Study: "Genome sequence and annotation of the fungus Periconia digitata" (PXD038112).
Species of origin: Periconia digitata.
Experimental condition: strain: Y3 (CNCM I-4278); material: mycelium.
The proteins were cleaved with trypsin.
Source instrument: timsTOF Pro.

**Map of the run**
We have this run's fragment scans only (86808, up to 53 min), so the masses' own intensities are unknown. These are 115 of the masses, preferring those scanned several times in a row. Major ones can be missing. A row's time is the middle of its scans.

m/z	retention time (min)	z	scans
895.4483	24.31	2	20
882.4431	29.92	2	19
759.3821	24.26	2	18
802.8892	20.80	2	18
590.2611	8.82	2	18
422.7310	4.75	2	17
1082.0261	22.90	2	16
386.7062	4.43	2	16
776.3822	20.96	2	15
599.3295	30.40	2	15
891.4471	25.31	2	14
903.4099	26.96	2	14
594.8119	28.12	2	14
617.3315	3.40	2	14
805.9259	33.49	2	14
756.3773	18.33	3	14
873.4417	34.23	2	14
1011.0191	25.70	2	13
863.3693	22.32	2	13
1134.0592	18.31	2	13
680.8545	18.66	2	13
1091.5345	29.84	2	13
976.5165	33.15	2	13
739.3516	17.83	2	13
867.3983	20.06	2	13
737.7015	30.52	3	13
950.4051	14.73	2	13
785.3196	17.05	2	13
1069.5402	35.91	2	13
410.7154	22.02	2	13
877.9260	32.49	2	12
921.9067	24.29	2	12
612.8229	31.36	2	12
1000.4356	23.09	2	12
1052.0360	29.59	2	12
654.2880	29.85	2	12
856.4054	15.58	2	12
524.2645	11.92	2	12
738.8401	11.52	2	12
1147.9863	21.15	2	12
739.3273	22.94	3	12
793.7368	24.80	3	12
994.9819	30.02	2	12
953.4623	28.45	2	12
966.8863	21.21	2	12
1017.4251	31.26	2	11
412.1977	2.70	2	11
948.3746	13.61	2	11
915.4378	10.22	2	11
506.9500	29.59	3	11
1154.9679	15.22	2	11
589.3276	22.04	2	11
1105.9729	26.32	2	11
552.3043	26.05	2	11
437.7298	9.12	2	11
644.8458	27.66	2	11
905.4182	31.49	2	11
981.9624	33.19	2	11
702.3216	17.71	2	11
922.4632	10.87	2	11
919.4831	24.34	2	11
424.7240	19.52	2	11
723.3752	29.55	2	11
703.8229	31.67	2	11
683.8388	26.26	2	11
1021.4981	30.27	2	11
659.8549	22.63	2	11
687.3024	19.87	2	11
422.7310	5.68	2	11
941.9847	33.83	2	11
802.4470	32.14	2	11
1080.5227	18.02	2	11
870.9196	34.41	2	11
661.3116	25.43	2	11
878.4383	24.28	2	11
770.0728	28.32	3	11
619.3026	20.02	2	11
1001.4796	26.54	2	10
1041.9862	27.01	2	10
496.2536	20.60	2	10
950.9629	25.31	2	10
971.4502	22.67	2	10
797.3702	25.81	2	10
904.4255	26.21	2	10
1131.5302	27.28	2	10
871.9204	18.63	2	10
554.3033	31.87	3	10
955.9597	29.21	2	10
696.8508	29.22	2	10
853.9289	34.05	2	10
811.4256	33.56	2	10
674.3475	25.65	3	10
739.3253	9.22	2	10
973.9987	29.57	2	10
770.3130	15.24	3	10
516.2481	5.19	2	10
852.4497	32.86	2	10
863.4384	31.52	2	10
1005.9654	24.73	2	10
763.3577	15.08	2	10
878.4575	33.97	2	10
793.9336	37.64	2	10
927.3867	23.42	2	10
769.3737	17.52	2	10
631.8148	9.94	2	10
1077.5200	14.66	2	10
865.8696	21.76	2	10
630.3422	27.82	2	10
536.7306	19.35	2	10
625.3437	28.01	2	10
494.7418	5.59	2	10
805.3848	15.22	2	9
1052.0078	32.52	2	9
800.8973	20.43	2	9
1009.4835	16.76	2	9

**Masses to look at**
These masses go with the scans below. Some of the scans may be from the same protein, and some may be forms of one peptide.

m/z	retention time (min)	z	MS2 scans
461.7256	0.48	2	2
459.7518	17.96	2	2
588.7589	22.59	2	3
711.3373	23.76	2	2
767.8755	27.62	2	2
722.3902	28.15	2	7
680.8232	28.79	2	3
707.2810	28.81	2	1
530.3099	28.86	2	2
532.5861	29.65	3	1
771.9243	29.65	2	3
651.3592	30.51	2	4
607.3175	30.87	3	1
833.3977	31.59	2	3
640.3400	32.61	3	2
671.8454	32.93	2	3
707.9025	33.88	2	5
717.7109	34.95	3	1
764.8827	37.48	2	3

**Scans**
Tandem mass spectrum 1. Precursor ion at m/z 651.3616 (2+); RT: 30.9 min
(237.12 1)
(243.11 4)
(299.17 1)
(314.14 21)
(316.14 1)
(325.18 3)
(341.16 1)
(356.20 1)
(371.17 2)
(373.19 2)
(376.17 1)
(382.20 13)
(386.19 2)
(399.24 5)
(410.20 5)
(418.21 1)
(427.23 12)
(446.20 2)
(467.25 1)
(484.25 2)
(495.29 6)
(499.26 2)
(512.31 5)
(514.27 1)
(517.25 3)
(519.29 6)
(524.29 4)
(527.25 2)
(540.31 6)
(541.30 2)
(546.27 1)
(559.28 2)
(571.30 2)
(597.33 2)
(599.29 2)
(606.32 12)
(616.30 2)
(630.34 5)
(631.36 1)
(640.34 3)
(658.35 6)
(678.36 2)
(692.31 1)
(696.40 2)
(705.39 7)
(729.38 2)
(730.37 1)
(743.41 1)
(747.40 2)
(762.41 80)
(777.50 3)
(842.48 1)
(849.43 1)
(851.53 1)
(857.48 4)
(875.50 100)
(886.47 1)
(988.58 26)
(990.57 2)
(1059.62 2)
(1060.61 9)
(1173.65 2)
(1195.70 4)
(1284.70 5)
Candidate peptides:
1. GANAILGVSMAVAK [99%]
Protein: Enolase (PDIGIT_LOCUS14994, A0A9W4XRQ3)
Matched peaks:
(237.12 1) ?
(243.11 4) b3
(299.17 1) ?
(314.14 21) b4
(316.14 1) ?
(325.18 3) ?
(341.16 1) ?
(356.20 1) ?
(371.17 2) ?
(373.19 2) int. MAVA
(376.17 1) ?
(382.20 13) ?
(386.19 2) ?
(399.24 5) ?
(410.20 5) b5-NH3
(418.21 1) ?
(427.23 12) b5
(446.20 2) ?
(467.25 1) ?
(484.25 2) ?
(495.29 6) ?
(499.26 2) ?
(512.31 5) a6
(514.27 1) ?
(517.25 3) ?
(519.29 6) y5
(524.29 4) ?
(527.25 2) ?
(540.31 6) b6
(541.30 2) ?
(546.27 1) ?
(559.28 2) ?
(571.30 2) ?
(597.33 2) b7
(599.29 2) ?
(606.32 12) y6
(616.30 2) ?
(630.34 5) ?
(631.36 1) ?
(640.34 3) ?
(658.35 6) ?
(678.36 2) ?
(692.31 1) ?
(696.40 2) b8
(705.39 7) y7
(729.38 2) ?
(730.37 1) ?
(743.41 1) ?
(747.40 2) ?
(762.41 80) y8
(777.50 3) ?
(842.48 1) ?
(849.43 1) ?
(851.53 1) ?
(857.48 4) y9-H2O
(875.50 100) y9
(886.47 1) ?
(988.58 26) y10
(990.57 2) ?
(1059.62 2) y11
(1060.61 9) ?
(1173.65 2) y12
(1195.70 4) ?
(1284.70 5) ?

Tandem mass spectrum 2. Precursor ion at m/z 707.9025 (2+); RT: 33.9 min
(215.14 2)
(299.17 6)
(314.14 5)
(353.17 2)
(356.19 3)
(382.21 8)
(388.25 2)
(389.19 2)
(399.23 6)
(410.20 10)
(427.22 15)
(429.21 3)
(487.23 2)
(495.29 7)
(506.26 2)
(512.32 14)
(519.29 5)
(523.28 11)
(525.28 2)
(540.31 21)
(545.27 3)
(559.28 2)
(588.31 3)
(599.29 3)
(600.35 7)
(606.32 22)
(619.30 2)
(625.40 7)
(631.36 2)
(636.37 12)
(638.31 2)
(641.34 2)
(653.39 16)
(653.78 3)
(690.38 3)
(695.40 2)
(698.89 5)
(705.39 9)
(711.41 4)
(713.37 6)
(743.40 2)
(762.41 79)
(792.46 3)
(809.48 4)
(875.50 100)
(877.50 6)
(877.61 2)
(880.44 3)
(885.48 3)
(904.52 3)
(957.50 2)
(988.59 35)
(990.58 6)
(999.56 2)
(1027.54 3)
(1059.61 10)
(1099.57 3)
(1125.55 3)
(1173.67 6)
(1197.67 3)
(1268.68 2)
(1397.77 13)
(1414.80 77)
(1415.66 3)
Relative to scan 1, this peptide measures about 113.08 Da heavier. The peaks in common include that scan's y5, y6, y7, y8, y9, y10, y11 and y12. Moved by the same mass: that scan's b3 to 356.19 (b4 here), b4 to 427.22 (b5 here), b5 to 540.31 (b6 here), b6 to 653.39 (b7 here), b8 to 809.48 (b9 here).
Candidate peptides:
1. LGANAILGVSMAVAK [99%]
Protein: Enolase (PDIGIT_LOCUS14994, A0A9W4XRQ3)
Matched peaks:
(215.14 2) ?
(299.17 6) ?
(314.14 5) ?
(353.17 2) ?
(356.19 3) b4
(382.21 8) ?
(388.25 2) y4
(389.19 2) ?
(399.23 6) a5
(410.20 10) b5-NH3
(427.22 15) b5
(429.21 3) ?
(487.23 2) ?
(495.29 7) ?
(506.26 2) ?
(512.32 14) a6
(519.29 5) y5
(523.28 11) b6-NH3
(525.28 2) ?
(540.31 21) b6
(545.27 3) ?
(559.28 2) ?
(588.31 3) y6-H2O
(599.29 3) ?
(600.35 7) ?
(606.32 22) y6
(619.30 2) ?
(625.40 7) a7
(631.36 2) ?
(636.37 12) b7-NH3
(638.31 2) ?
(641.34 2) ?
(653.39 16) b7
(653.78 3) ?
(690.38 3) ?
(695.40 2) ?
(698.89 5) prec-H2O^2
(705.39 9) y7
(711.41 4) ?
(713.37 6) ?
(743.40 2) ?
(762.41 79) y8
(792.46 3) b9-NH3
(809.48 4) b9
(875.50 100) y9
(877.50 6) ?
(877.61 2) ?
(880.44 3) ?
(885.48 3) ?
(904.52 3) ?
(957.50 2) ?
(988.59 35) y10
(990.58 6) ?
(999.56 2) a11
(1027.54 3) b11
(1059.61 10) y11
(1099.57 3) ?
(1125.55 3) ?
(1173.67 6) y12
(1197.67 3) b13
(1268.68 2) b14
(1397.77 13) ?
(1414.80 77) prec
(1415.66 3) ?

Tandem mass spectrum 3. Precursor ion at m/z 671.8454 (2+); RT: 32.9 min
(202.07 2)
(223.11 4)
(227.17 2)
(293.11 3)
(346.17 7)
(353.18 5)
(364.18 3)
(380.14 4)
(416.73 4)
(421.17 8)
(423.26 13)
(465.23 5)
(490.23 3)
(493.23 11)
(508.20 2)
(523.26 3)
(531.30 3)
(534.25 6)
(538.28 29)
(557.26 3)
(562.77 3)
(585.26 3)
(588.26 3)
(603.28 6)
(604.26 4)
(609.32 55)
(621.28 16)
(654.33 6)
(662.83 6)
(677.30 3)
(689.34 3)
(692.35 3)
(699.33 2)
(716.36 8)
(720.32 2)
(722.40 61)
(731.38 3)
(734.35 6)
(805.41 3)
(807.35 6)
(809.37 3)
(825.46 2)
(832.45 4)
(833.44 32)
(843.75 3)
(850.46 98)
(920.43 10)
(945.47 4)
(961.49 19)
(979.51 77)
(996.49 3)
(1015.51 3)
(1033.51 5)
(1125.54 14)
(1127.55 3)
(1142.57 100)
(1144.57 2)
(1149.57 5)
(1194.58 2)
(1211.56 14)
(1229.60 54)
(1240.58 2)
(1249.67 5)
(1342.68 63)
Candidate peptides:
1. LSYEQLADLYK [99%]
Protein: Enolase (PDIGIT_LOCUS14994, A0A9W4XRQ3)
Matched peaks:
(202.07 2) ?
(223.11 4) ?
(227.17 2) ?
(293.11 3) int. YE
(346.17 7) b3-H2O
(353.18 5) ?
(364.18 3) b3
(380.14 4) int. SYE
(416.73 4) y7-H2O^2
(421.17 8) int. YEQ
(423.26 13) y3
(465.23 5) a4
(490.23 3) ?
(493.23 11) b4
(508.20 2) int. SYEQ
(523.26 3) ?
(531.30 3) ?
(534.25 6) int. YEQL
(538.28 29) y4
(557.26 3) ?
(562.77 3) ?
(585.26 3) ?
(588.26 3) ?
(603.28 6) b5-H2O
(604.26 4) b5-NH3
(609.32 55) y5
(621.28 16) b5
(654.33 6) ?
(662.83 6) prec-H2O^2
(677.30 3) ?
(689.34 3) ?
(692.35 3) ?
(699.33 2) ?
(716.36 8) b6-H2O
(720.32 2) ?
(722.40 61) y6
(731.38 3) ?
(734.35 6) ?
(805.41 3) b7
(807.35 6) ?
(809.37 3) ?
(825.46 2) ?
(832.45 4) y7-H2O
(833.44 32) y7-NH3
(843.75 3) ?
(850.46 98) y7
(920.43 10) b8
(945.47 4) ?
(961.49 19) y8-H2O
(979.51 77) y8
(996.49 3) ?
(1015.51 3) b9-H2O
(1033.51 5) b9
(1125.54 14) y9-NH3
(1127.55 3) ?
(1142.57 100) y9
(1144.57 2) ?
(1149.57 5) ?
(1194.58 2) ?
(1211.56 14) ?
(1229.60 54) y10
(1240.58 2) ?
(1249.67 5) ?
(1342.68 63) prec

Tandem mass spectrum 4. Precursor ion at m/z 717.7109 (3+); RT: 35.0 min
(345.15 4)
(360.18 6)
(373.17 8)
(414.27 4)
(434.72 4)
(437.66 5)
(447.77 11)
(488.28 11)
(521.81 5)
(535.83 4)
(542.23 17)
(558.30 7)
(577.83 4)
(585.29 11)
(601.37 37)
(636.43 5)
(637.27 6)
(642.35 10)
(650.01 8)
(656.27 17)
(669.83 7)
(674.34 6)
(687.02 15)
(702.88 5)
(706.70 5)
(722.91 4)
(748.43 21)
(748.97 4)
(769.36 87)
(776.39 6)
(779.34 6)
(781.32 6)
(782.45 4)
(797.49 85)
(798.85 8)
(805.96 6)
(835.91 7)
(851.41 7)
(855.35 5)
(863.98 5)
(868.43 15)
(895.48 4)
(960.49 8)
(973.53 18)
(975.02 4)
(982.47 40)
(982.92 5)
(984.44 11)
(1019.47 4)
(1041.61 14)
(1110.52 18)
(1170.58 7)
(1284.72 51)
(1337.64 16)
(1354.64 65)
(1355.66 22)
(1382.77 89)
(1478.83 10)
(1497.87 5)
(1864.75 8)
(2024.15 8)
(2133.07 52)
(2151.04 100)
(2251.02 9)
Candidate peptides:
1. KPYVLPVPFQNVLNGGSHAGG [99%]
Protein: Enolase (PDIGIT_LOCUS14994, A0A9W4XRQ3)
Matched peaks:
(345.15 4) ?
(360.18 6) ?
(373.17 8) ?
(414.27 4) ?
(434.72 4) y10^2
(437.66 5) ?
(447.77 11) b8^2
(488.28 11) b4
(521.81 5) ?
(535.83 4) ?
(542.23 17) y7
(558.30 7) ?
(577.83 4) ?
(585.29 11) ?
(601.37 37) b5
(636.43 5) ?
(637.27 6) ?
(642.35 10) b11^2
(650.01 8) ?
(656.27 17) y8
(669.83 7) ?
(674.34 6) ?
(687.02 15) ?
(702.88 5) ?
(706.70 5) ?
(722.91 4) ?
(748.43 21) b13^2
(748.97 4) ?
(769.36 87) y9
(776.39 6) ?
(779.34 6) ?
(781.32 6) ?
(782.45 4) ?
(797.49 85) b7
(798.85 8) ?
(805.96 6) ?
(835.91 7) ?
(851.41 7) y10-NH3
(855.35 5) ?
(863.98 5) ?
(868.43 15) y10
(895.48 4) ?
(960.49 8) ?
(973.53 18) ?
(975.02 4) ?
(982.47 40) y11
(982.92 5) ?
(984.44 11) ?
(1019.47 4) ?
(1041.61 14) b9
(1110.52 18) y12
(1170.58 7) ?
(1284.72 51) ?
(1337.64 16) y14-NH3
(1354.64 65) y14
(1355.66 22) ?
(1382.77 89) b12
(1478.83 10) b13-NH3
(1497.87 5) ?
(1864.75 8) ?
(2024.15 8) ?
(2133.07 52) ?
(2151.04 100) ?
(2251.02 9) ?

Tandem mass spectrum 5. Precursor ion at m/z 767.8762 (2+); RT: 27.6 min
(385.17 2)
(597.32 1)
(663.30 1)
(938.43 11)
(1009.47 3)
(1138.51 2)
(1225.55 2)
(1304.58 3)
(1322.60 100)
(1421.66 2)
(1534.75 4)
Candidate peptides:
1. IVPSEAPTFSEAMR [90%]
Protein: Enolase (PDIGIT_LOCUS14994, A0A9W4XRQ3)
Matched peaks:
(385.17 2) int. PSEA
(597.32 1) b6
(663.30 1) ?
(938.43 11) y8
(1009.47 3) y9
(1138.51 2) y10
(1225.55 2) y11
(1304.58 3) y12-H2O
(1322.60 100) y12
(1421.66 2) y13
(1534.75 4) prec

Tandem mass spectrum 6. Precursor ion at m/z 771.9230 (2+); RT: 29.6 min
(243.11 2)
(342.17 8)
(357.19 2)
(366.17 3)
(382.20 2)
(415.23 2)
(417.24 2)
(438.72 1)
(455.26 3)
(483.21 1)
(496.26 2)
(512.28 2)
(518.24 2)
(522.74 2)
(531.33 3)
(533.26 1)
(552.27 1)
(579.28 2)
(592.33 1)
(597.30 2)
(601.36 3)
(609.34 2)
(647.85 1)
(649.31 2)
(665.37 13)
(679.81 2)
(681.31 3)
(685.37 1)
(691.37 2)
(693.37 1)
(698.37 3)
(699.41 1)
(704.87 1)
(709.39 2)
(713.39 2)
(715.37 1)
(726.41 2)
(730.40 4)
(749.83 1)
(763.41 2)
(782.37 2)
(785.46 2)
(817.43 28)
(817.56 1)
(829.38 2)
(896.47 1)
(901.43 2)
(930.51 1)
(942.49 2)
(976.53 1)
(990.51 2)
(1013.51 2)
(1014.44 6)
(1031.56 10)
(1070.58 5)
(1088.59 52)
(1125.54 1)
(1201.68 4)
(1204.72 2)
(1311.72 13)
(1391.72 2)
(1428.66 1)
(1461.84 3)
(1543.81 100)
Candidate peptides:
1. VNQIGTISEAIQAAK [99%]
Protein: Enolase (PDIGIT_LOCUS14994, A0A9W4XRQ3)
Matched peaks:
(243.11 2) int. NQ
(342.17 8) b3
(357.19 2) y7-NH3^2
(366.17 3) ?
(382.20 2) ?
(415.23 2) ?
(417.24 2) y4
(438.72 1) ?
(455.26 3) b4
(483.21 1) ?
(496.26 2) ?
(512.28 2) b5
(518.24 2) ?
(522.74 2) ?
(531.33 3) ?
(533.26 1) ?
(552.27 1) ?
(579.28 2) ?
(592.33 1) y12-H2O^2
(597.30 2) ?
(601.36 3) y6
(609.34 2) ?
(647.85 1) ?
(649.31 2) ?
(665.37 13) y13^2
(679.81 2) ?
(681.31 3) ?
(685.37 1) ?
(691.37 2) ?
(693.37 1) ?
(698.37 3) ?
(699.41 1) ?
(704.87 1) ?
(709.39 2) b7-NH3
(713.39 2) y7-NH3
(715.37 1) ?
(726.41 2) b7
(730.40 4) y7
(749.83 1) ?
(763.41 2) prec-NH3^2
(782.37 2) ?
(785.46 2) ?
(817.43 28) y8
(817.56 1) ?
(829.38 2) ?
(896.47 1) ?
(901.43 2) ?
(930.51 1) y9
(942.49 2) b9
(976.53 1) ?
(990.51 2) ?
(1013.51 2) b10
(1014.44 6) ?
(1031.56 10) y10
(1070.58 5) y11-H2O
(1088.59 52) y11
(1125.54 1) ?
(1201.68 4) y12
(1204.72 2) ?
(1311.72 13) y13-H2O
(1391.72 2) ?
(1428.66 1) ?
(1461.84 3) ?
(1543.81 100) ?

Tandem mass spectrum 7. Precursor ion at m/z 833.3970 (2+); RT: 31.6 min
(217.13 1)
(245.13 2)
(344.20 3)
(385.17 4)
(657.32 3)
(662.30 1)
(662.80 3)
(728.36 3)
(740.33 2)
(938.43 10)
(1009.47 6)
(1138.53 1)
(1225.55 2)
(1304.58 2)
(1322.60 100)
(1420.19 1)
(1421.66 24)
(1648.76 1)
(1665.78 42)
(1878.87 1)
Relative to scan 5, this peptide measures about 131.04 Da heavier. The peaks in common include that scan's y8, y9, y10, y11, y12 and y13. Shifted by that mass: that scan's b6 to 728.36 (b7 here).
Candidate peptides:
1. MIVPSEAPTFSEAMR [99%]
Protein: Enolase (PDIGIT_LOCUS14994, A0A9W4XRQ3)
Matched peaks:
(217.13 1) a2
(245.13 2) b2
(344.20 3) b3
(385.17 4) int. PSEA
(657.32 3) b6
(662.30 1) ?
(662.80 3) ?
(728.36 3) b7
(740.33 2) y6
(938.43 10) y8
(1009.47 6) y9
(1138.53 1) y10
(1225.55 2) y11
(1304.58 2) y12-H2O
(1322.60 100) y12
(1420.19 1) ?
(1421.66 24) y13
(1648.76 1) ?
(1665.78 42) prec
(1878.87 1) ?

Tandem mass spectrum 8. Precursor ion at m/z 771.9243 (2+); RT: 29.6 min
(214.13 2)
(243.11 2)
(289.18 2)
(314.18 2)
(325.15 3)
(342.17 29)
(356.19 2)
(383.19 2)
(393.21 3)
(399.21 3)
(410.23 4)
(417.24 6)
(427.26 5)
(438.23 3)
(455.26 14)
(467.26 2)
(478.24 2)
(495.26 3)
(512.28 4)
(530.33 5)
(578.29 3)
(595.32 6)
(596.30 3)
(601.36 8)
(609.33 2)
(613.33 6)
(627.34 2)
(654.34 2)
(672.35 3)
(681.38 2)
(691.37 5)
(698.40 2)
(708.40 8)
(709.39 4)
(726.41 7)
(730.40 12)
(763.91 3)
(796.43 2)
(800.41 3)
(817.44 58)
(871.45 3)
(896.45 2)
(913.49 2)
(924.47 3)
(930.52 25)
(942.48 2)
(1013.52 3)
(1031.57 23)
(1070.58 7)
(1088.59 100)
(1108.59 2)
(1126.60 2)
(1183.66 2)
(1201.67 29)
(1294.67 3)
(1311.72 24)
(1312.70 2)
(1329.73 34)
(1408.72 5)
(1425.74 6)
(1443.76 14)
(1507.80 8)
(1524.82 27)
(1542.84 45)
Same precursor as scan 6 and at about the same time. Shared peaks include that scan's y4, y6, y7, y8, y9, y10, y11 and y12.
Candidate peptides:
1. VNQIGTISEAIQAAK [99%]
Protein: Enolase (PDIGIT_LOCUS14994, A0A9W4XRQ3)
Matched peaks:
(214.13 2) ?
(243.11 2) int. NQ
(289.18 2) y3
(314.18 2) a3
(325.15 3) b3-NH3
(342.17 29) b3
(356.19 2) int. NQI
(383.19 2) ?
(393.21 3) ?
(399.21 3) ?
(410.23 4) ?
(417.24 6) y4
(427.26 5) ?
(438.23 3) b4-NH3
(455.26 14) b4
(467.26 2) ?
(478.24 2) ?
(495.26 3) ?
(512.28 4) b5
(530.33 5) y5
(578.29 3) ?
(595.32 6) b6-H2O
(596.30 3) b6-NH3
(601.36 8) y6
(609.33 2) ?
(613.33 6) b6
(627.34 2) ?
(654.34 2) ?
(672.35 3) ?
(681.38 2) ?
(691.37 5) ?
(698.40 2) ?
(708.40 8) b7-H2O
(709.39 4) b7-NH3
(726.41 7) b7
(730.40 12) y7
(763.91 3) ?
(796.43 2) ?
(800.41 3) y8-NH3
(817.44 58) y8
(871.45 3) ?
(896.45 2) ?
(913.49 2) y9-NH3
(924.47 3) b9-H2O
(930.52 25) y9
(942.48 2) b9
(1013.52 3) b10
(1031.57 23) y10
(1070.58 7) y11-H2O
(1088.59 100) y11
(1108.59 2) b11-H2O
(1126.60 2) b11
(1183.66 2) y12-H2O
(1201.67 29) y12
(1294.67 3) ?
(1311.72 24) y13-H2O
(1312.70 2) y13-NH3
(1329.73 34) y13
(1408.72 5) ?
(1425.74 6) y14-H2O
(1443.76 14) y14
(1507.80 8) ?
(1524.82 27) ?
(1542.84 45) prec

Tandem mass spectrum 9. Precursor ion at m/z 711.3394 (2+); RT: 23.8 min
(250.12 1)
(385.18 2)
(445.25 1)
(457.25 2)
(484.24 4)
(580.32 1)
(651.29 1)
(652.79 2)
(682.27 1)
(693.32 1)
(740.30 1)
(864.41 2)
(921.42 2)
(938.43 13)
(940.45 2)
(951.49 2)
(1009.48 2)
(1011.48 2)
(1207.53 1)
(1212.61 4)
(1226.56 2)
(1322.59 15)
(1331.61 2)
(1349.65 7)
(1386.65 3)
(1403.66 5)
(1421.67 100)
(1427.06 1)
Relative to scan 5, the neutral mass is about 113.07 Da lighter. Recurring here: scan 5's y8, y9 and y12. Shifted by that mass: that scan's b6 to 484.24 (b5 here).
Candidate peptides:
1. VPSEAPTFSEAMR [70%]
Protein: Enolase (PDIGIT_LOCUS14994, A0A9W4XRQ3), if the peptide is right
Matched peaks:
(250.12 1) ?
(385.18 2) ?
(445.25 1) ?
(457.25 2) ?
(484.24 4) b5
(580.32 1) ?
(651.29 1) ?
(652.79 2) y12-H2O^2
(682.27 1) ?
(693.32 1) ?
(740.30 1) ?
(864.41 2) ?
(921.42 2) y8-NH3
(938.43 13) y8
(940.45 2) ?
(951.49 2) ?
(1009.48 2) y9
(1011.48 2) ?
(1207.53 1) y11-H2O
(1212.61 4) ?
(1226.56 2) ?
(1322.59 15) y12
(1331.61 2) ?
(1349.65 7) ?
(1386.65 3) ?
(1403.66 5) ?
(1421.67 100) prec
(1427.06 1) ?

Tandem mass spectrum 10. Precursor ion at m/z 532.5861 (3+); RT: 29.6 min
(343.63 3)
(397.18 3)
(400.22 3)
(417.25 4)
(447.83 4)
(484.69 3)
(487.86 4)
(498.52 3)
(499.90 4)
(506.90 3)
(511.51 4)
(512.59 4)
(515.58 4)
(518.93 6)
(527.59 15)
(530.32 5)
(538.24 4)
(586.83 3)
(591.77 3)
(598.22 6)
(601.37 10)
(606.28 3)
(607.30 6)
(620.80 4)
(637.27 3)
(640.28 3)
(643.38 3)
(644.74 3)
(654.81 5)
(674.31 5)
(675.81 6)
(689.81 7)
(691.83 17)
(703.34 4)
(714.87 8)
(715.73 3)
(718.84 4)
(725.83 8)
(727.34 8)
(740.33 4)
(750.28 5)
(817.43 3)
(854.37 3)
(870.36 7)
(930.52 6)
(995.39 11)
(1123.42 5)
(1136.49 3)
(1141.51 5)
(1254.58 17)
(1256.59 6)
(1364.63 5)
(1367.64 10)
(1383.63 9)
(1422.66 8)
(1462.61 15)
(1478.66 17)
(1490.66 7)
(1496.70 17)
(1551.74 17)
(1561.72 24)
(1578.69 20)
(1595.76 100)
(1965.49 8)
Relative to scan 8, the neutral mass is about 52.90 Da heavier. Recurring here: scan 8's y4, y5 and y6. Moved by the same mass: scan 8's b9 to 995.39, y11 to 1141.51, y12 to 1254.58.
Candidate peptides:
1. VNQIGTISEAIQAAK, carrying an iron(III) ion in place of three protons (+52.911 Da) at an undetermined site [90%]
Protein: Enolase (PDIGIT_LOCUS14994, A0A9W4XRQ3)
Matched peaks:
(343.63 3) ?
(397.18 3) ?
(400.22 3) y4-NH3
(417.25 4) y4
(447.83 4) ?
(484.69 3) ?
(487.86 4) ?
(498.52 3) ?
(499.90 4) ?
(506.90 3) ?
(511.51 4) ?
(512.59 4) ?
(515.58 4) ?
(518.93 6) ?
(527.59 15) ?
(530.32 5) y5
(538.24 4) ?
(586.83 3) ?
(591.77 3) ?
(598.22 6) ?
(601.37 10) y6
(606.28 3) ?
(607.30 6) ?
(620.80 4) ?
(637.27 3) ?
(640.28 3) ?
(643.38 3) ?
(644.74 3) ?
(654.81 5) ?
(674.31 5) ?
(675.81 6) ?
(689.81 7) ?
(691.83 17) y13^2
(703.34 4) ?
(714.87 8) ?
(715.73 3) ?
(718.84 4) ?
(725.83 8) ?
(727.34 8) ?
(740.33 4) y14-NH3^2
(750.28 5) ?
(817.43 3) ?
(854.37 3) ?
(870.36 7) y8
(930.52 6) ?
(995.39 11) b9
(1123.42 5) ?
(1136.49 3) ?
(1141.51 5) y11
(1254.58 17) y12
(1256.59 6) ?
(1364.63 5) y13-H2O
(1367.64 10) ?
(1383.63 9) ?
(1422.66 8) ?
(1462.61 15) ?
(1478.66 17) y14-H2O
(1490.66 7) ?
(1496.70 17) y14
(1551.74 17) ?
(1561.72 24) ?
(1578.69 20) ?
(1595.76 100) prec
(1965.49 8) ?

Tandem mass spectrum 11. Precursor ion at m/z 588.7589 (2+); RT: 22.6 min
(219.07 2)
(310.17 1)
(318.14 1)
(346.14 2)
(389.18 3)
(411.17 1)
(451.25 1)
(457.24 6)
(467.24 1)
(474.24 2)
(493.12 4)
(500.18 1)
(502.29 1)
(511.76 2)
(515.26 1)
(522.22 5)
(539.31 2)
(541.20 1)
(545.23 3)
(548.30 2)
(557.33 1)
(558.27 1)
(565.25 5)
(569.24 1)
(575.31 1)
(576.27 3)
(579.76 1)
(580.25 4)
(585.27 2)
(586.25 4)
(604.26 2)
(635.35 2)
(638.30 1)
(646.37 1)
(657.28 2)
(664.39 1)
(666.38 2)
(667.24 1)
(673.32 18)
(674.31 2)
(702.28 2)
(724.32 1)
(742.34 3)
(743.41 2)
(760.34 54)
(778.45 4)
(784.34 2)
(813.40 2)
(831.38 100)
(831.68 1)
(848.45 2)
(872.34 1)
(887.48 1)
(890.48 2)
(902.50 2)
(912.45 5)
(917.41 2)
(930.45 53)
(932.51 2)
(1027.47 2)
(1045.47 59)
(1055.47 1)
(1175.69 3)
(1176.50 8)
Candidate peptides:
1. MDVASSEFYK [99%]
Protein: Enolase (PDIGIT_LOCUS14994, A0A9W4XRQ3)
Matched peaks:
(219.07 2) a2
(310.17 1) y2
(318.14 1) a3
(346.14 2) b3
(389.18 3) ?
(411.17 1) ?
(451.25 1) ?
(457.24 6) y3
(467.24 1) ?
(474.24 2) ?
(493.12 4) ?
(500.18 1) ?
(502.29 1) ?
(511.76 2) ?
(515.26 1) ?
(522.22 5) ?
(539.31 2) ?
(541.20 1) ?
(545.23 3) ?
(548.30 2) ?
(557.33 1) ?
(558.27 1) ?
(565.25 5) ?
(569.24 1) ?
(575.31 1) ?
(576.27 3) ?
(579.76 1) prec-H2O^2
(580.25 4) prec-NH3^2
(585.27 2) ?
(586.25 4) ?
(604.26 2) ?
(635.35 2) ?
(638.30 1) ?
(646.37 1) ?
(657.28 2) ?
(664.39 1) ?
(666.38 2) ?
(667.24 1) ?
(673.32 18) y5
(674.31 2) ?
(702.28 2) ?
(724.32 1) ?
(742.34 3) y6-H2O
(743.41 2) ?
(760.34 54) y6
(778.45 4) ?
(784.34 2) ?
(813.40 2) ?
(831.38 100) y7
(831.68 1) ?
(848.45 2) ?
(872.34 1) ?
(887.48 1) ?
(890.48 2) ?
(902.50 2) ?
(912.45 5) y8-H2O
(917.41 2) ?
(930.45 53) y8
(932.51 2) ?
(1027.47 2) y9-H2O
(1045.47 59) y9
(1055.47 1) ?
(1175.69 3) ?
(1176.50 8) ?

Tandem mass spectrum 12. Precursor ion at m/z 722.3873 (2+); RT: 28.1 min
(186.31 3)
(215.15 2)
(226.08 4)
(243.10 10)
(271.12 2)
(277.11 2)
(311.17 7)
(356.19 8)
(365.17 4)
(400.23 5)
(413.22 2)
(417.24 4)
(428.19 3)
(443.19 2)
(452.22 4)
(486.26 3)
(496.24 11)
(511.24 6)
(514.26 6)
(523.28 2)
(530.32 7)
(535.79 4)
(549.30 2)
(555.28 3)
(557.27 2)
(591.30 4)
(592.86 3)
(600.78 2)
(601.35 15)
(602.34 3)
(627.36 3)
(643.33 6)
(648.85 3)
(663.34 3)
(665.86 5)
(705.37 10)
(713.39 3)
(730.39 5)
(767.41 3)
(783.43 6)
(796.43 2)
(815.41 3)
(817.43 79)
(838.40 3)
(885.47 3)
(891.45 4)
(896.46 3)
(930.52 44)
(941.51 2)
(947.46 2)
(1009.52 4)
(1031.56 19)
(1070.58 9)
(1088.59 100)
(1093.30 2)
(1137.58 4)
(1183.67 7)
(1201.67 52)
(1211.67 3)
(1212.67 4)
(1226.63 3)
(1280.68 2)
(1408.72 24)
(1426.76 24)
Compared with scan 6, this peptide measures about 99.07 Da lighter. Recurring here: scan 6's y4, y7, y8, y9, y10, y11 and y12. Moved by the same mass: that scan's b3 to 243.10 (b2 here), b4 to 356.19 (b3 here), b5 to 413.22 (b4 here).
Candidate peptides:
1. NQIGTISEAIQAAK [99%]
Protein: Enolase (PDIGIT_LOCUS14994, A0A9W4XRQ3)
Matched peaks:
(186.31 3) ?
(215.15 2) ?
(226.08 4) b2-NH3
(243.10 10) b2
(271.12 2) ?
(277.11 2) ?
(311.17 7) ?
(356.19 8) b3
(365.17 4) ?
(400.23 5) ?
(413.22 2) b4
(417.24 4) y4
(428.19 3) ?
(443.19 2) ?
(452.22 4) ?
(486.26 3) a5
(496.24 11) b5-H2O
(511.24 6) ?
(514.26 6) b5
(523.28 2) ?
(530.32 7) y5
(535.79 4) y11-H2O^2
(549.30 2) ?
(555.28 3) ?
(557.27 2) ?
(591.30 4) ?
(592.86 3) ?
(600.78 2) ?
(601.35 15) y12^2
(602.34 3) ?
(627.36 3) ?
(643.33 6) ?
(648.85 3) ?
(663.34 3) ?
(665.86 5) ?
(705.37 10) ?
(713.39 3) prec-H2O^2
(730.39 5) y7
(767.41 3) ?
(783.43 6) ?
(796.43 2) ?
(815.41 3) ?
(817.43 79) y8
(838.40 3) ?
(885.47 3) ?
(891.45 4) ?
(896.46 3) b9-H2O
(930.52 44) y9
(941.51 2) ?
(947.46 2) ?
(1009.52 4) b10-H2O
(1031.56 19) y10
(1070.58 9) y11-H2O
(1088.59 100) y11
(1093.30 2) ?
(1137.58 4) b11-H2O
(1183.67 7) y12-H2O
(1201.67 52) y12
(1211.67 3) ?
(1212.67 4) ?
(1226.63 3) b12
(1280.68 2) ?
(1408.72 24) ?
(1426.76 24) ?

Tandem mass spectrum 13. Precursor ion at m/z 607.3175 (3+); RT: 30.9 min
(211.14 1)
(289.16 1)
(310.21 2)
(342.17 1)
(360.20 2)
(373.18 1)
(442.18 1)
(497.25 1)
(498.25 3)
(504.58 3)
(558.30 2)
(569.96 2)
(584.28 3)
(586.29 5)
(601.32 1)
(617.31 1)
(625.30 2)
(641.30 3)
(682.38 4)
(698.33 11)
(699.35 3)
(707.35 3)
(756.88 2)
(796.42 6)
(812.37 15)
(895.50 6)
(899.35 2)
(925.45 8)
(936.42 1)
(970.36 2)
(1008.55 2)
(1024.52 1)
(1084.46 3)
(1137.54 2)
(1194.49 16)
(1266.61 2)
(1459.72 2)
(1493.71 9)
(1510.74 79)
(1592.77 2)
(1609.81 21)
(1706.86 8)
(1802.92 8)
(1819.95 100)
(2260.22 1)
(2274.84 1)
Candidate peptides:
1. LPVPFQNVLNGGSHAGGR [99%]
Protein: Enolase (PDIGIT_LOCUS14994, A0A9W4XRQ3)
Matched peaks:
(211.14 1) ?
(289.16 1) y3
(310.21 2) b3
(342.17 1) int. QNV
(360.20 2) y4
(373.18 1) int. PFQ
(442.18 1) ?
(497.25 1) y5
(498.25 3) ?
(504.58 3) ?
(558.30 2) ?
(569.96 2) ?
(584.28 3) y6
(586.29 5) int. PFQNV
(601.32 1) prec-H2O^3
(617.31 1) ?
(625.30 2) y13-NH3^2
(641.30 3) y7
(682.38 4) b6
(698.33 11) y8
(699.35 3) ?
(707.35 3) y14^2
(756.88 2) ?
(796.42 6) y16-H2O^2
(812.37 15) y9
(895.50 6) b8
(899.35 2) ?
(925.45 8) y10
(936.42 1) ?
(970.36 2) ?
(1008.55 2) ?
(1024.52 1) y11
(1084.46 3) ?
(1137.54 2) ?
(1194.49 16) ?
(1266.61 2) y13
(1459.72 2) ?
(1493.71 9) y15-NH3
(1510.74 79) y15
(1592.77 2) y16-NH3
(1609.81 21) y16
(1706.86 8) y17
(1802.92 8) ?
(1819.95 100) prec
(2260.22 1) ?
(2274.84 1) ?

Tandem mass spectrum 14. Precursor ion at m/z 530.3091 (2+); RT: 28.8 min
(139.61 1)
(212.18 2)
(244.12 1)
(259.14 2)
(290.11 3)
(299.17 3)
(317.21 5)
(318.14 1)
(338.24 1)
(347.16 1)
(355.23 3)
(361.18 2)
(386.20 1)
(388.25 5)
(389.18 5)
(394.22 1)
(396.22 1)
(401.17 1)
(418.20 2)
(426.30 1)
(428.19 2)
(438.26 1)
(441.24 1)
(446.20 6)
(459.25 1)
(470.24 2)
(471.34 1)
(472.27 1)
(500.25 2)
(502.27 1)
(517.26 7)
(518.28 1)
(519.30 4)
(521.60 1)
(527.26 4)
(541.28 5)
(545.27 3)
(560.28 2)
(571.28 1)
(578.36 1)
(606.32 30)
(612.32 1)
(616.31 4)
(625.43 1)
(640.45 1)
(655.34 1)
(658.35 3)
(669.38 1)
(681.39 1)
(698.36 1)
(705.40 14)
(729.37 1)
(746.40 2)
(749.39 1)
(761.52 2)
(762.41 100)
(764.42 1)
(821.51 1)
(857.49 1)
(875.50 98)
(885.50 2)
Against scan 1, the neutral mass is about 242.11 Da lighter. Shared peaks include that scan's y5, y6, y7, y8 and y9. Moved by the same mass: scan 1's b7 to 355.23 (b4 here).
Candidate peptides:
1. AILGVSMAVAK [99%]
Protein: Enolase (PDIGIT_LOCUS14994, A0A9W4XRQ3)
Matched peaks:
(139.61 1) ?
(212.18 2) ?
(244.12 1) ?
(259.14 2) ?
(290.11 3) ?
(299.17 3) ?
(317.21 5) y3
(318.14 1) ?
(338.24 1) ?
(347.16 1) ?
(355.23 3) b4
(361.18 2) ?
(386.20 1) ?
(388.25 5) y4
(389.18 5) ?
(394.22 1) ?
(396.22 1) ?
(401.17 1) ?
(418.20 2) ?
(426.30 1) ?
(428.19 2) ?
(438.26 1) y9^2
(441.24 1) ?
(446.20 6) ?
(459.25 1) ?
(470.24 2) ?
(471.34 1) ?
(472.27 1) ?
(500.25 2) ?
(502.27 1) y5-NH3
(517.26 7) ?
(518.28 1) ?
(519.30 4) y5
(521.60 1) ?
(527.26 4) ?
(541.28 5) ?
(545.27 3) ?
(560.28 2) ?
(571.28 1) ?
(578.36 1) ?
(606.32 30) y6
(612.32 1) ?
(616.31 4) ?
(625.43 1) ?
(640.45 1) ?
(655.34 1) ?
(658.35 3) ?
(669.38 1) ?
(681.39 1) ?
(698.36 1) ?
(705.40 14) y7
(729.37 1) ?
(746.40 2) ?
(749.39 1) ?
(761.52 2) ?
(762.41 100) y8
(764.42 1) ?
(821.51 1) ?
(857.49 1) y9-H2O
(875.50 98) y9
(885.50 2) ?

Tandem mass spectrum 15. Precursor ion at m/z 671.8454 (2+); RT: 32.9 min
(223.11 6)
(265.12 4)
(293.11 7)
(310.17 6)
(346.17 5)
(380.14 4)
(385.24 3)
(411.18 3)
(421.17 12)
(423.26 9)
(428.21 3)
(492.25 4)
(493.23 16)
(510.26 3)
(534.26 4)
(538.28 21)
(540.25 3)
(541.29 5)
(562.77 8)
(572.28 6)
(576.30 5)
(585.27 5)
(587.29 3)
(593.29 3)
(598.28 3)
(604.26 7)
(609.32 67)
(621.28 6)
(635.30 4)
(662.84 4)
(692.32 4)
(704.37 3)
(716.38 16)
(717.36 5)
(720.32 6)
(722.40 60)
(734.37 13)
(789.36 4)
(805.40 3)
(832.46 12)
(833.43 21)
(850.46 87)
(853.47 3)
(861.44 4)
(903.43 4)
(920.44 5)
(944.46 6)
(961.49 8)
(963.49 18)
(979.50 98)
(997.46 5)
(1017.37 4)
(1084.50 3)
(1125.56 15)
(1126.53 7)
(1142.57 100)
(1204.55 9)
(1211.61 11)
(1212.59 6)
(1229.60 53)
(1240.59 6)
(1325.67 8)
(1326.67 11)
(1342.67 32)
Same precursor as scan 3 and at about the same time. Shared peaks include that scan's y3, y4, y5, y6, y7, y8, y9 and y10.
Candidate peptides:
1. LSYEQLADLYK [99%]
Protein: Enolase (PDIGIT_LOCUS14994, A0A9W4XRQ3)
Matched peaks:
(223.11 6) ?
(265.12 4) int. YE-CO
(293.11 7) int. YE
(310.17 6) y2
(346.17 5) b3-H2O
(380.14 4) ?
(385.24 3) ?
(411.18 3) ?
(421.17 12) int. YEQ
(423.26 9) y3
(428.21 3) int. QLAD
(492.25 4) ?
(493.23 16) b4
(510.26 3) ?
(534.26 4) int. YEQL
(538.28 21) y4
(540.25 3) ?
(541.29 5) ?
(562.77 8) ?
(572.28 6) ?
(576.30 5) ?
(585.27 5) ?
(587.29 3) ?
(593.29 3) a5
(598.28 3) ?
(604.26 7) b5-NH3
(609.32 67) y5
(621.28 6) b5
(635.30 4) ?
(662.84 4) prec-H2O^2
(692.32 4) ?
(704.37 3) ?
(716.38 16) ?
(717.36 5) ?
(720.32 6) ?
(722.40 60) y6
(734.37 13) b6
(789.36 4) ?
(805.40 3) b7
(832.46 12) y7-H2O
(833.43 21) y7-NH3
(850.46 87) y7
(853.47 3) ?
(861.44 4) ?
(903.43 4) ?
(920.44 5) b8
(944.46 6) ?
(961.49 8) y8-H2O
(963.49 18) ?
(979.50 98) y8
(997.46 5) ?
(1017.37 4) ?
(1084.50 3) ?
(1125.56 15) y9-NH3
(1126.53 7) ?
(1142.57 100) y9
(1204.55 9) ?
(1211.61 11) y10-H2O
(1212.59 6) y10-NH3
(1229.60 53) y10
(1240.59 6) ?
(1325.67 8) ?
(1326.67 11) ?
(1342.67 32) prec

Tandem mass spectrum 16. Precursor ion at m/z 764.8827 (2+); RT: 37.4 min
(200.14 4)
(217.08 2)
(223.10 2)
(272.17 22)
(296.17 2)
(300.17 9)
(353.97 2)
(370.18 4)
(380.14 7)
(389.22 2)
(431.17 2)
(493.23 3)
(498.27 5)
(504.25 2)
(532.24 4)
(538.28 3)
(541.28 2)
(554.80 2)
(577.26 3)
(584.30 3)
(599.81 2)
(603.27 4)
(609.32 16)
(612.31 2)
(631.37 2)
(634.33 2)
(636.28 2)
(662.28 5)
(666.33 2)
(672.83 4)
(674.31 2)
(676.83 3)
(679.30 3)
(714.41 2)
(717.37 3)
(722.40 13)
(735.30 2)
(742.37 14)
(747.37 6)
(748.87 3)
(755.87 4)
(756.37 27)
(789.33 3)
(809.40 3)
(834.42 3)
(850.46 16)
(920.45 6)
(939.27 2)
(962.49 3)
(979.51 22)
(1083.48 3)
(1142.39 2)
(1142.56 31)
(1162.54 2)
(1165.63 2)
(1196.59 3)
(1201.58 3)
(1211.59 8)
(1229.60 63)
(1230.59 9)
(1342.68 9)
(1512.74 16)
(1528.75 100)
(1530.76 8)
Relative to scan 3, this peptide measures about 186.07 Da heavier. Recurring here: scan 3's y4, y5, y6, y7, y8, y9 and y10. Shifted by that mass: scan 3's b4 to 679.30 (b5 here).
Candidate peptides:
1. WLSYEQLADLYK [99%]
Protein: Enolase (PDIGIT_LOCUS14994, A0A9W4XRQ3)
Matched peaks:
(200.14 4) ?
(217.08 2) ?
(223.10 2) ?
(272.17 22) a2
(296.17 2) ?
(300.17 9) b2
(353.97 2) ?
(370.18 4) ?
(380.14 7) ?
(389.22 2) ?
(431.17 2) ?
(493.23 3) ?
(498.27 5) ?
(504.25 2) ?
(532.24 4) b4-H2O
(538.28 3) y4
(541.28 2) ?
(554.80 2) ?
(577.26 3) ?
(584.30 3) ?
(599.81 2) ?
(603.27 4) ?
(609.32 16) y5
(612.31 2) ?
(631.37 2) ?
(634.33 2) ?
(636.28 2) ?
(662.28 5) ?
(666.33 2) ?
(672.83 4) ?
(674.31 2) ?
(676.83 3) ?
(679.30 3) b5
(714.41 2) ?
(717.37 3) ?
(722.40 13) y6
(735.30 2) ?
(742.37 14) ?
(747.37 6) ?
(748.87 3) ?
(755.87 4) prec-H2O^2
(756.37 27) prec-NH3^2
(789.33 3) b6-H2O
(809.40 3) ?
(834.42 3) ?
(850.46 16) y7
(920.45 6) b7
(939.27 2) ?
(962.49 3) y8-NH3
(979.51 22) y8
(1083.48 3) ?
(1142.39 2) ?
(1142.56 31) y9
(1162.54 2) ?
(1165.63 2) ?
(1196.59 3) ?
(1201.58 3) b10-H2O
(1211.59 8) y10-H2O
(1229.60 63) y10
(1230.59 9) ?
(1342.68 9) y11
(1512.74 16) ?
(1528.75 100) prec
(1530.76 8) ?

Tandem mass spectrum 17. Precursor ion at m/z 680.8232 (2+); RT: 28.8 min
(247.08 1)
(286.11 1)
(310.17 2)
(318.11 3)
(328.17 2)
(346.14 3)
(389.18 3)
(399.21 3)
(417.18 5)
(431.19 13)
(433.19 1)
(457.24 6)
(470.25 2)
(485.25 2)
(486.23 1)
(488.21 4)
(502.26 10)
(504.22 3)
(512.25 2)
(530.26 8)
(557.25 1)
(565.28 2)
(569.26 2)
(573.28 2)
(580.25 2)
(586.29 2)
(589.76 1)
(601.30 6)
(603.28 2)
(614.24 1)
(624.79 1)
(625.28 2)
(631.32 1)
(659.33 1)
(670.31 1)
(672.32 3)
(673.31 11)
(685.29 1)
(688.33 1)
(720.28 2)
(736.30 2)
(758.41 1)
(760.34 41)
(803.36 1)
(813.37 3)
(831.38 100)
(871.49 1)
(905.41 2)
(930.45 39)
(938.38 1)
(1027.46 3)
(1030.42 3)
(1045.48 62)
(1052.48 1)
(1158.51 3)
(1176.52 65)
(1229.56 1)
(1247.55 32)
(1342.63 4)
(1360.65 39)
Against scan 11, the neutral mass is about 184.13 Da heavier. The peaks in common include that scan's y2, y3, y5, y6, y7, y8 and y9. Moved by the same mass: scan 11's b3 to 530.26 (b5 here).
Candidate peptides:
1. IAMDVASSEFYK [99%]
Protein: Enolase (PDIGIT_LOCUS14994, A0A9W4XRQ3)
Matched peaks:
(247.08 1) ?
(286.11 1) ?
(310.17 2) y2
(318.11 3) int. AMD
(328.17 2) ?
(346.14 3) ?
(389.18 3) ?
(399.21 3) ?
(417.18 5) int. AMDV
(431.19 13) b4
(433.19 1) ?
(457.24 6) y3
(470.25 2) ?
(485.25 2) ?
(486.23 1) ?
(488.21 4) ?
(502.26 10) ?
(504.22 3) ?
(512.25 2) b5-H2O
(530.26 8) b5
(557.25 1) ?
(565.28 2) ?
(569.26 2) y4-NH3
(573.28 2) ?
(580.25 2) y10-NH3^2
(586.29 2) y4
(589.76 1) ?
(601.30 6) b6
(603.28 2) ?
(614.24 1) ?
(624.79 1) ?
(625.28 2) ?
(631.32 1) ?
(659.33 1) ?
(670.31 1) b7-H2O
(672.32 3) ?
(673.31 11) y5
(685.29 1) ?
(688.33 1) b7
(720.28 2) ?
(736.30 2) ?
(758.41 1) ?
(760.34 41) y6
(803.36 1) ?
(813.37 3) y7-H2O
(831.38 100) y7
(871.49 1) ?
(905.41 2) ?
(930.45 39) y8
(938.38 1) ?
(1027.46 3) y9-H2O
(1030.42 3) ?
(1045.48 62) y9
(1052.48 1) ?
(1158.51 3) y10-H2O
(1176.52 65) y10
(1229.56 1) ?
(1247.55 32) y11
(1342.63 4) ?
(1360.65 39) ?

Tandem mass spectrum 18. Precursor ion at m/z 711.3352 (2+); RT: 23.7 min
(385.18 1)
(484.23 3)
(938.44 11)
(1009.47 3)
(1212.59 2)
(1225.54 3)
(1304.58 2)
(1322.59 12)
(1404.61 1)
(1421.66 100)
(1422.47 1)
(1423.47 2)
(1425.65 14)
Against scan 5, this peptide measures about 113.08 Da lighter. Shared peaks include scan 5's y8, y9, y11 and y12. Moved by the same mass: that scan's b6 to 484.23 (b5 here).
Candidate peptides:
1. VPSEAPTFSEAMR [90%]
Protein: Enolase (PDIGIT_LOCUS14994, A0A9W4XRQ3)
Matched peaks:
(385.18 1) ?
(484.23 3) b5
(938.44 11) y8
(1009.47 3) y9
(1212.59 2) ?
(1225.54 3) y11
(1304.58 2) y12-H2O
(1322.59 12) y12
(1404.61 1) ?
(1421.66 100) prec
(1422.47 1) ?
(1423.47 2) ?
(1425.65 14) ?

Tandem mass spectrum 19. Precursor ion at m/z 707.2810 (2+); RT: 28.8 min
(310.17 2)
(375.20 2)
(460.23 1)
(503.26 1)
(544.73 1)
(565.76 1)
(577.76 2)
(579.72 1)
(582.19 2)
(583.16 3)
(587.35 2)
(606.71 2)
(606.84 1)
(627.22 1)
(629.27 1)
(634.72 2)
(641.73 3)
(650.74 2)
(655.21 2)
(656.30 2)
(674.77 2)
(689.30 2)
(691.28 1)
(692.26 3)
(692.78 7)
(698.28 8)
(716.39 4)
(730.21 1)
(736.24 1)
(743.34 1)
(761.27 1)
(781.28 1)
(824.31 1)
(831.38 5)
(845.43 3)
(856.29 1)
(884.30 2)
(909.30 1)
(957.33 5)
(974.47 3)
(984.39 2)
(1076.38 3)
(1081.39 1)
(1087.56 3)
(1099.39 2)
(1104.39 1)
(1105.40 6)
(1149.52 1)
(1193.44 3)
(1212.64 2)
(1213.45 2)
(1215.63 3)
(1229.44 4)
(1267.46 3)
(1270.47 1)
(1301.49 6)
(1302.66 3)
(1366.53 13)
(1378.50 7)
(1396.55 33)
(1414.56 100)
Candidate peptides:
1. IAMDVASSEFYK plus an iron(III) ion in place of three protons (+52.911 Da), site not determined [40%]
Protein: Enolase (PDIGIT_LOCUS14994, A0A9W4XRQ3), if the peptide is right
Matched peaks:
(310.17 2) ?
(375.20 2) ?
(460.23 1) ?
(503.26 1) ?
(544.73 1) ?
(565.76 1) ?
(577.76 2) ?
(579.72 1) ?
(582.19 2) ?
(583.16 3) ?
(587.35 2) ?
(606.71 2) y10-NH3^2
(606.84 1) ?
(627.22 1) ?
(629.27 1) ?
(634.72 2) ?
(641.73 3) y11-H2O^2
(650.74 2) y11^2
(655.21 2) ?
(656.30 2) y5-NH3
(674.77 2) ?
(689.30 2) ?
(691.28 1) ?
(692.26 3) ?
(692.78 7) ?
(698.28 8) prec-H2O^2
(716.39 4) ?
(730.21 1) ?
(736.24 1) ?
(743.34 1) ?
(761.27 1) ?
(781.28 1) ?
(824.31 1) ?
(831.38 5) y7
(845.43 3) ?
(856.29 1) ?
(884.30 2) ?
(909.30 1) ?
(957.33 5) b9
(974.47 3) ?
(984.39 2) ?
(1076.38 3) ?
(1081.39 1) y9-NH3
(1087.56 3) ?
(1099.39 2) ?
(1104.39 1) b10
(1105.40 6) ?
(1149.52 1) ?
(1193.44 3) ?
(1212.64 2) ?
(1213.45 2) ?
(1215.63 3) ?
(1229.44 4) y10
(1267.46 3) b11
(1270.47 1) ?
(1301.49 6) ?
(1302.66 3) ?
(1366.53 13) ?
(1378.50 7) ?
(1396.55 33) ?
(1414.56 100) ?

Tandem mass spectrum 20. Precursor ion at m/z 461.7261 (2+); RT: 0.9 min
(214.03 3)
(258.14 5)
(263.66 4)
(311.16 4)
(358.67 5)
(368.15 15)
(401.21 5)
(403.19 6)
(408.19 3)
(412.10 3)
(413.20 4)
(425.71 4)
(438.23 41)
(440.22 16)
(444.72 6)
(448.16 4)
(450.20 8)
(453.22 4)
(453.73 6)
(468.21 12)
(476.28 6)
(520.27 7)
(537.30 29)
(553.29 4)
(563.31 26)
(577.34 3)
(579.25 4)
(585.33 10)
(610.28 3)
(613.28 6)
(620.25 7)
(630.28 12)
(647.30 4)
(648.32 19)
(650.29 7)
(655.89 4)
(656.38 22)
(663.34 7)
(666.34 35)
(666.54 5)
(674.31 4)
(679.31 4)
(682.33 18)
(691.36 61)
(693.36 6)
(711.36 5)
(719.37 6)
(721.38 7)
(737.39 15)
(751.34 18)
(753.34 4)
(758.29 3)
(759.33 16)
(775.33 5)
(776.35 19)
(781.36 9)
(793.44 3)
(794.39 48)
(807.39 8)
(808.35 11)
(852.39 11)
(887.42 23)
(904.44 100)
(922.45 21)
Candidate peptides:
1. QGAEVYQK [90%]
Protein: Enolase (PDIGIT_LOCUS14994, A0A9W4XRQ3)
Matched peaks:
(214.03 3) ?
(258.14 5) y2-NH3
(263.66 4) ?
(311.16 4) ?
(358.67 5) ?
(368.15 15) b4-H2O
(401.21 5) ?
(403.19 6) ?
(408.19 3) ?
(412.10 3) ?
(413.20 4) ?
(425.71 4) ?
(438.23 41) y3
(440.22 16) ?
(444.72 6) ?
(448.16 4) ?
(450.20 8) ?
(453.22 4) prec-NH3^2
(453.73 6) ?
(468.21 12) b5-NH3
(476.28 6) ?
(520.27 7) y4-NH3
(537.30 29) y4
(553.29 4) ?
(563.31 26) ?
(577.34 3) ?
(579.25 4) ?
(585.33 10) ?
(610.28 3) ?
(613.28 6) ?
(620.25 7) ?
(630.28 12) b6-H2O
(647.30 4) ?
(648.32 19) y5-H2O
(650.29 7) ?
(655.89 4) ?
(656.38 22) ?
(663.34 7) ?
(666.34 35) y5
(666.54 5) ?
(674.31 4) ?
(679.31 4) ?
(682.33 18) ?
(691.36 61) ?
(693.36 6) ?
(711.36 5) ?
(719.37 6) y6-H2O
(721.38 7) ?
(737.39 15) y6
(751.34 18) ?
(753.34 4) ?
(758.29 3) ?
(759.33 16) b7-NH3
(775.33 5) ?
(776.35 19) b7
(781.36 9) ?
(793.44 3) ?
(794.39 48) y7
(807.39 8) ?
(808.35 11) ?
(852.39 11) ?
(887.42 23) ?
(904.44 100) ?
(922.45 21) prec

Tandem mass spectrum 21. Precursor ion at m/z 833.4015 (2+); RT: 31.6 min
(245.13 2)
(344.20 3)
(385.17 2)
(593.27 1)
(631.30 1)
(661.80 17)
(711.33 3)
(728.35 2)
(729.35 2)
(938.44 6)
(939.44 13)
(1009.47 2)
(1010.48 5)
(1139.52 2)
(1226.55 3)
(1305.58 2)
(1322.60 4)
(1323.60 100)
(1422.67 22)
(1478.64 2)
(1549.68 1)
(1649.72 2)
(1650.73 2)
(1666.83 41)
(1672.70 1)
The same precursor as scan 7 and at about the same time. Recurring here: that scan's b2, b3, b7, y8, y9 and y12.
Candidate peptides:
1. MIVPSEAPTFSEAMR [90%]
Protein: Enolase (PDIGIT_LOCUS14994, A0A9W4XRQ3)
Matched peaks:
(245.13 2) b2
(344.20 3) b3
(385.17 2) ?
(593.27 1) y5
(631.30 1) ?
(661.80 17) y12^2
(711.33 3) y13^2
(728.35 2) b7
(729.35 2) ?
(938.44 6) y8
(939.44 13) ?
(1009.47 2) y9
(1010.48 5) ?
(1139.52 2) ?
(1226.55 3) ?
(1305.58 2) y12-NH3
(1322.60 4) y12
(1323.60 100) ?
(1422.67 22) ?
(1478.64 2) ?
(1549.68 1) ?
(1649.72 2) ?
(1650.73 2) ?
(1666.83 41) ?
(1672.70 1) ?

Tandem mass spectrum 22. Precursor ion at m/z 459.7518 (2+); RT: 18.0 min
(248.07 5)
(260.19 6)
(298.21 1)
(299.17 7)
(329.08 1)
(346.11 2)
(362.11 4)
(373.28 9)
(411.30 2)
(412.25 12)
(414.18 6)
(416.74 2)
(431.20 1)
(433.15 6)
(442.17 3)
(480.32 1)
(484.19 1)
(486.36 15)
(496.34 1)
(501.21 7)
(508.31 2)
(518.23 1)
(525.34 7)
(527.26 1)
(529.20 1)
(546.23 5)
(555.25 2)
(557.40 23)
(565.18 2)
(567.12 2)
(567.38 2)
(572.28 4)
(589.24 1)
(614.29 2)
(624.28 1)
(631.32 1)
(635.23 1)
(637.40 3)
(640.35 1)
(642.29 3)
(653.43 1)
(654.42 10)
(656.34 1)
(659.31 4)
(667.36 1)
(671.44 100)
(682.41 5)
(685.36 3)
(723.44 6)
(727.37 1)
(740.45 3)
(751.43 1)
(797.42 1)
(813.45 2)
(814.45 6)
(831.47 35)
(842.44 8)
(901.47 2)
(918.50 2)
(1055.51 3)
Candidate peptides:
1. SC(cam)NALLLK [99%]
Protein: Enolase (PDIGIT_LOCUS14994, A0A9W4XRQ3)
Matched peaks:
(248.07 5) b2
(260.19 6) y2
(298.21 1) int. ALL
(299.17 7) int. NAL
(329.08 1) ?
(346.11 2) int. C(cam)NA
(362.11 4) b3
(373.28 9) y3
(411.30 2) int. ALLL
(412.25 12) int. NALL
(414.18 6) ?
(416.74 2) ?
(431.20 1) ?
(433.15 6) b4
(442.17 3) ?
(480.32 1) ?
(484.19 1) ?
(486.36 15) y4
(496.34 1) ?
(501.21 7) ?
(508.31 2) ?
(518.23 1) a5
(525.34 7) ?
(527.26 1) ?
(529.20 1) b5-NH3
(546.23 5) b5
(555.25 2) ?
(557.40 23) y5
(565.18 2) ?
(567.12 2) ?
(567.38 2) ?
(572.28 4) ?
(589.24 1) ?
(614.29 2) ?
(624.28 1) ?
(631.32 1) a6
(635.23 1) ?
(637.40 3) ?
(640.35 1) ?
(642.29 3) b6-NH3
(653.43 1) ?
(654.42 10) y6-NH3
(656.34 1) ?
(659.31 4) b6
(667.36 1) ?
(671.44 100) y6
(682.41 5) ?
(685.36 3) ?
(723.44 6) ?
(727.37 1) ?
(740.45 3) ?
(751.43 1) ?
(797.42 1) ?
(813.45 2) ?
(814.45 6) y7-NH3
(831.47 35) y7
(842.44 8) ?
(901.47 2) ?
(918.50 2) prec
(1055.51 3) ?

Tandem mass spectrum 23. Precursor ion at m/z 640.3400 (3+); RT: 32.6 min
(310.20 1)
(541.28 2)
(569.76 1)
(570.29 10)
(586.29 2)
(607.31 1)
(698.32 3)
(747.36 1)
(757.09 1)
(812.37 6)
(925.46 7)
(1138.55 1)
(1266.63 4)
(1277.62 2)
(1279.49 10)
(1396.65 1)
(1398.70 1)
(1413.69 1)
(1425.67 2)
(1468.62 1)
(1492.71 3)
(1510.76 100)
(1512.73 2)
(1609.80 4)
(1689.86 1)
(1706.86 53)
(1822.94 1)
Compared with scan 13, the neutral mass is about 99.07 Da heavier. The peaks in common include that scan's y8, y9, y10, y13, y15, y16 and y17.
Candidate peptides:
1. VLPVPFQNVLNGGSHAGGR [90%]
Protein: Enolase (PDIGIT_LOCUS14994, A0A9W4XRQ3)
Matched peaks:
(310.20 1) b3
(541.28 2) ?
(569.76 1) ?
(570.29 10) ?
(586.29 2) int. PFQNV
(607.31 1) ?
(698.32 3) y8
(747.36 1) y15-NH3^2
(757.09 1) ?
(812.37 6) y9
(925.46 7) y10
(1138.55 1) y12
(1266.63 4) y13
(1277.62 2) ?
(1279.49 10) ?
(1396.65 1) y14-NH3
(1398.70 1) ?
(1413.69 1) y14
(1425.67 2) ?
(1468.62 1) ?
(1492.71 3) y15-H2O
(1510.76 100) y15
(1512.73 2) ?
(1609.80 4) y16
(1689.86 1) y17-NH3
(1706.86 53) y17
(1822.94 1) ?

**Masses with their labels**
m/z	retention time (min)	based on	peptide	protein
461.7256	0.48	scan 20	QGAEVYQK	Enolase (A0A9W4XRQ3)
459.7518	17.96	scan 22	SC(cam)NALLLK	Enolase (A0A9W4XRQ3)
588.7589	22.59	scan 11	MDVASSEFYK	Enolase (A0A9W4XRQ3)
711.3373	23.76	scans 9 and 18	VPSEAPTFSEAMR	Enolase (A0A9W4XRQ3)
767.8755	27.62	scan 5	IVPSEAPTFSEAMR	Enolase (A0A9W4XRQ3)
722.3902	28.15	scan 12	NQIGTISEAIQAAK	Enolase (A0A9W4XRQ3)
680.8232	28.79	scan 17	IAMDVASSEFYK	Enolase (A0A9W4XRQ3)
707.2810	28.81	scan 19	IAMDVASSEFYK + an iron(III) ion in place of three protons (+52.911 Da) (site open) (only a guess)	Enolase (A0A9W4XRQ3), if the peptide is right
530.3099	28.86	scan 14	AILGVSMAVAK	Enolase (A0A9W4XRQ3)
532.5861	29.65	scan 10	VNQIGTISEAIQAAK, carrying an iron(III) ion in place of three protons (+52.911 Da) at an undetermined site	Enolase (A0A9W4XRQ3)
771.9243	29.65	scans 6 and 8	VNQIGTISEAIQAAK	Enolase (A0A9W4XRQ3)
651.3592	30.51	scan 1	GANAILGVSMAVAK	Enolase (A0A9W4XRQ3)
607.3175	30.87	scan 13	LPVPFQNVLNGGSHAGGR	Enolase (A0A9W4XRQ3)
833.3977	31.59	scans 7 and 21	MIVPSEAPTFSEAMR	Enolase (A0A9W4XRQ3)
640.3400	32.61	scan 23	VLPVPFQNVLNGGSHAGGR	Enolase (A0A9W4XRQ3)
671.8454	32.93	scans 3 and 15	LSYEQLADLYK	Enolase (A0A9W4XRQ3)
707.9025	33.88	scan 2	LGANAILGVSMAVAK	Enolase (A0A9W4XRQ3)
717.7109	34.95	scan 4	KPYVLPVPFQNVLNGGSHAGG	Enolase (A0A9W4XRQ3)
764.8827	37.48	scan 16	WLSYEQLADLYK	Enolase (A0A9W4XRQ3)

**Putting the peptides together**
- Scans 1, 2, 3, 4, 5, 6, 7, 8, 10, 11, 12, 13, 14, 15, 16, 17, 18, 20, 21, 22 and 23: 17 peptides of Enolase (PDIGIT_LOCUS14994, A0A9W4XRQ3). These scans cover residues 106-120, 142-163, 170-192, 243-254, 274-285 and 340-362 of its 438 residues. Scans 9 and 19 may belong here too.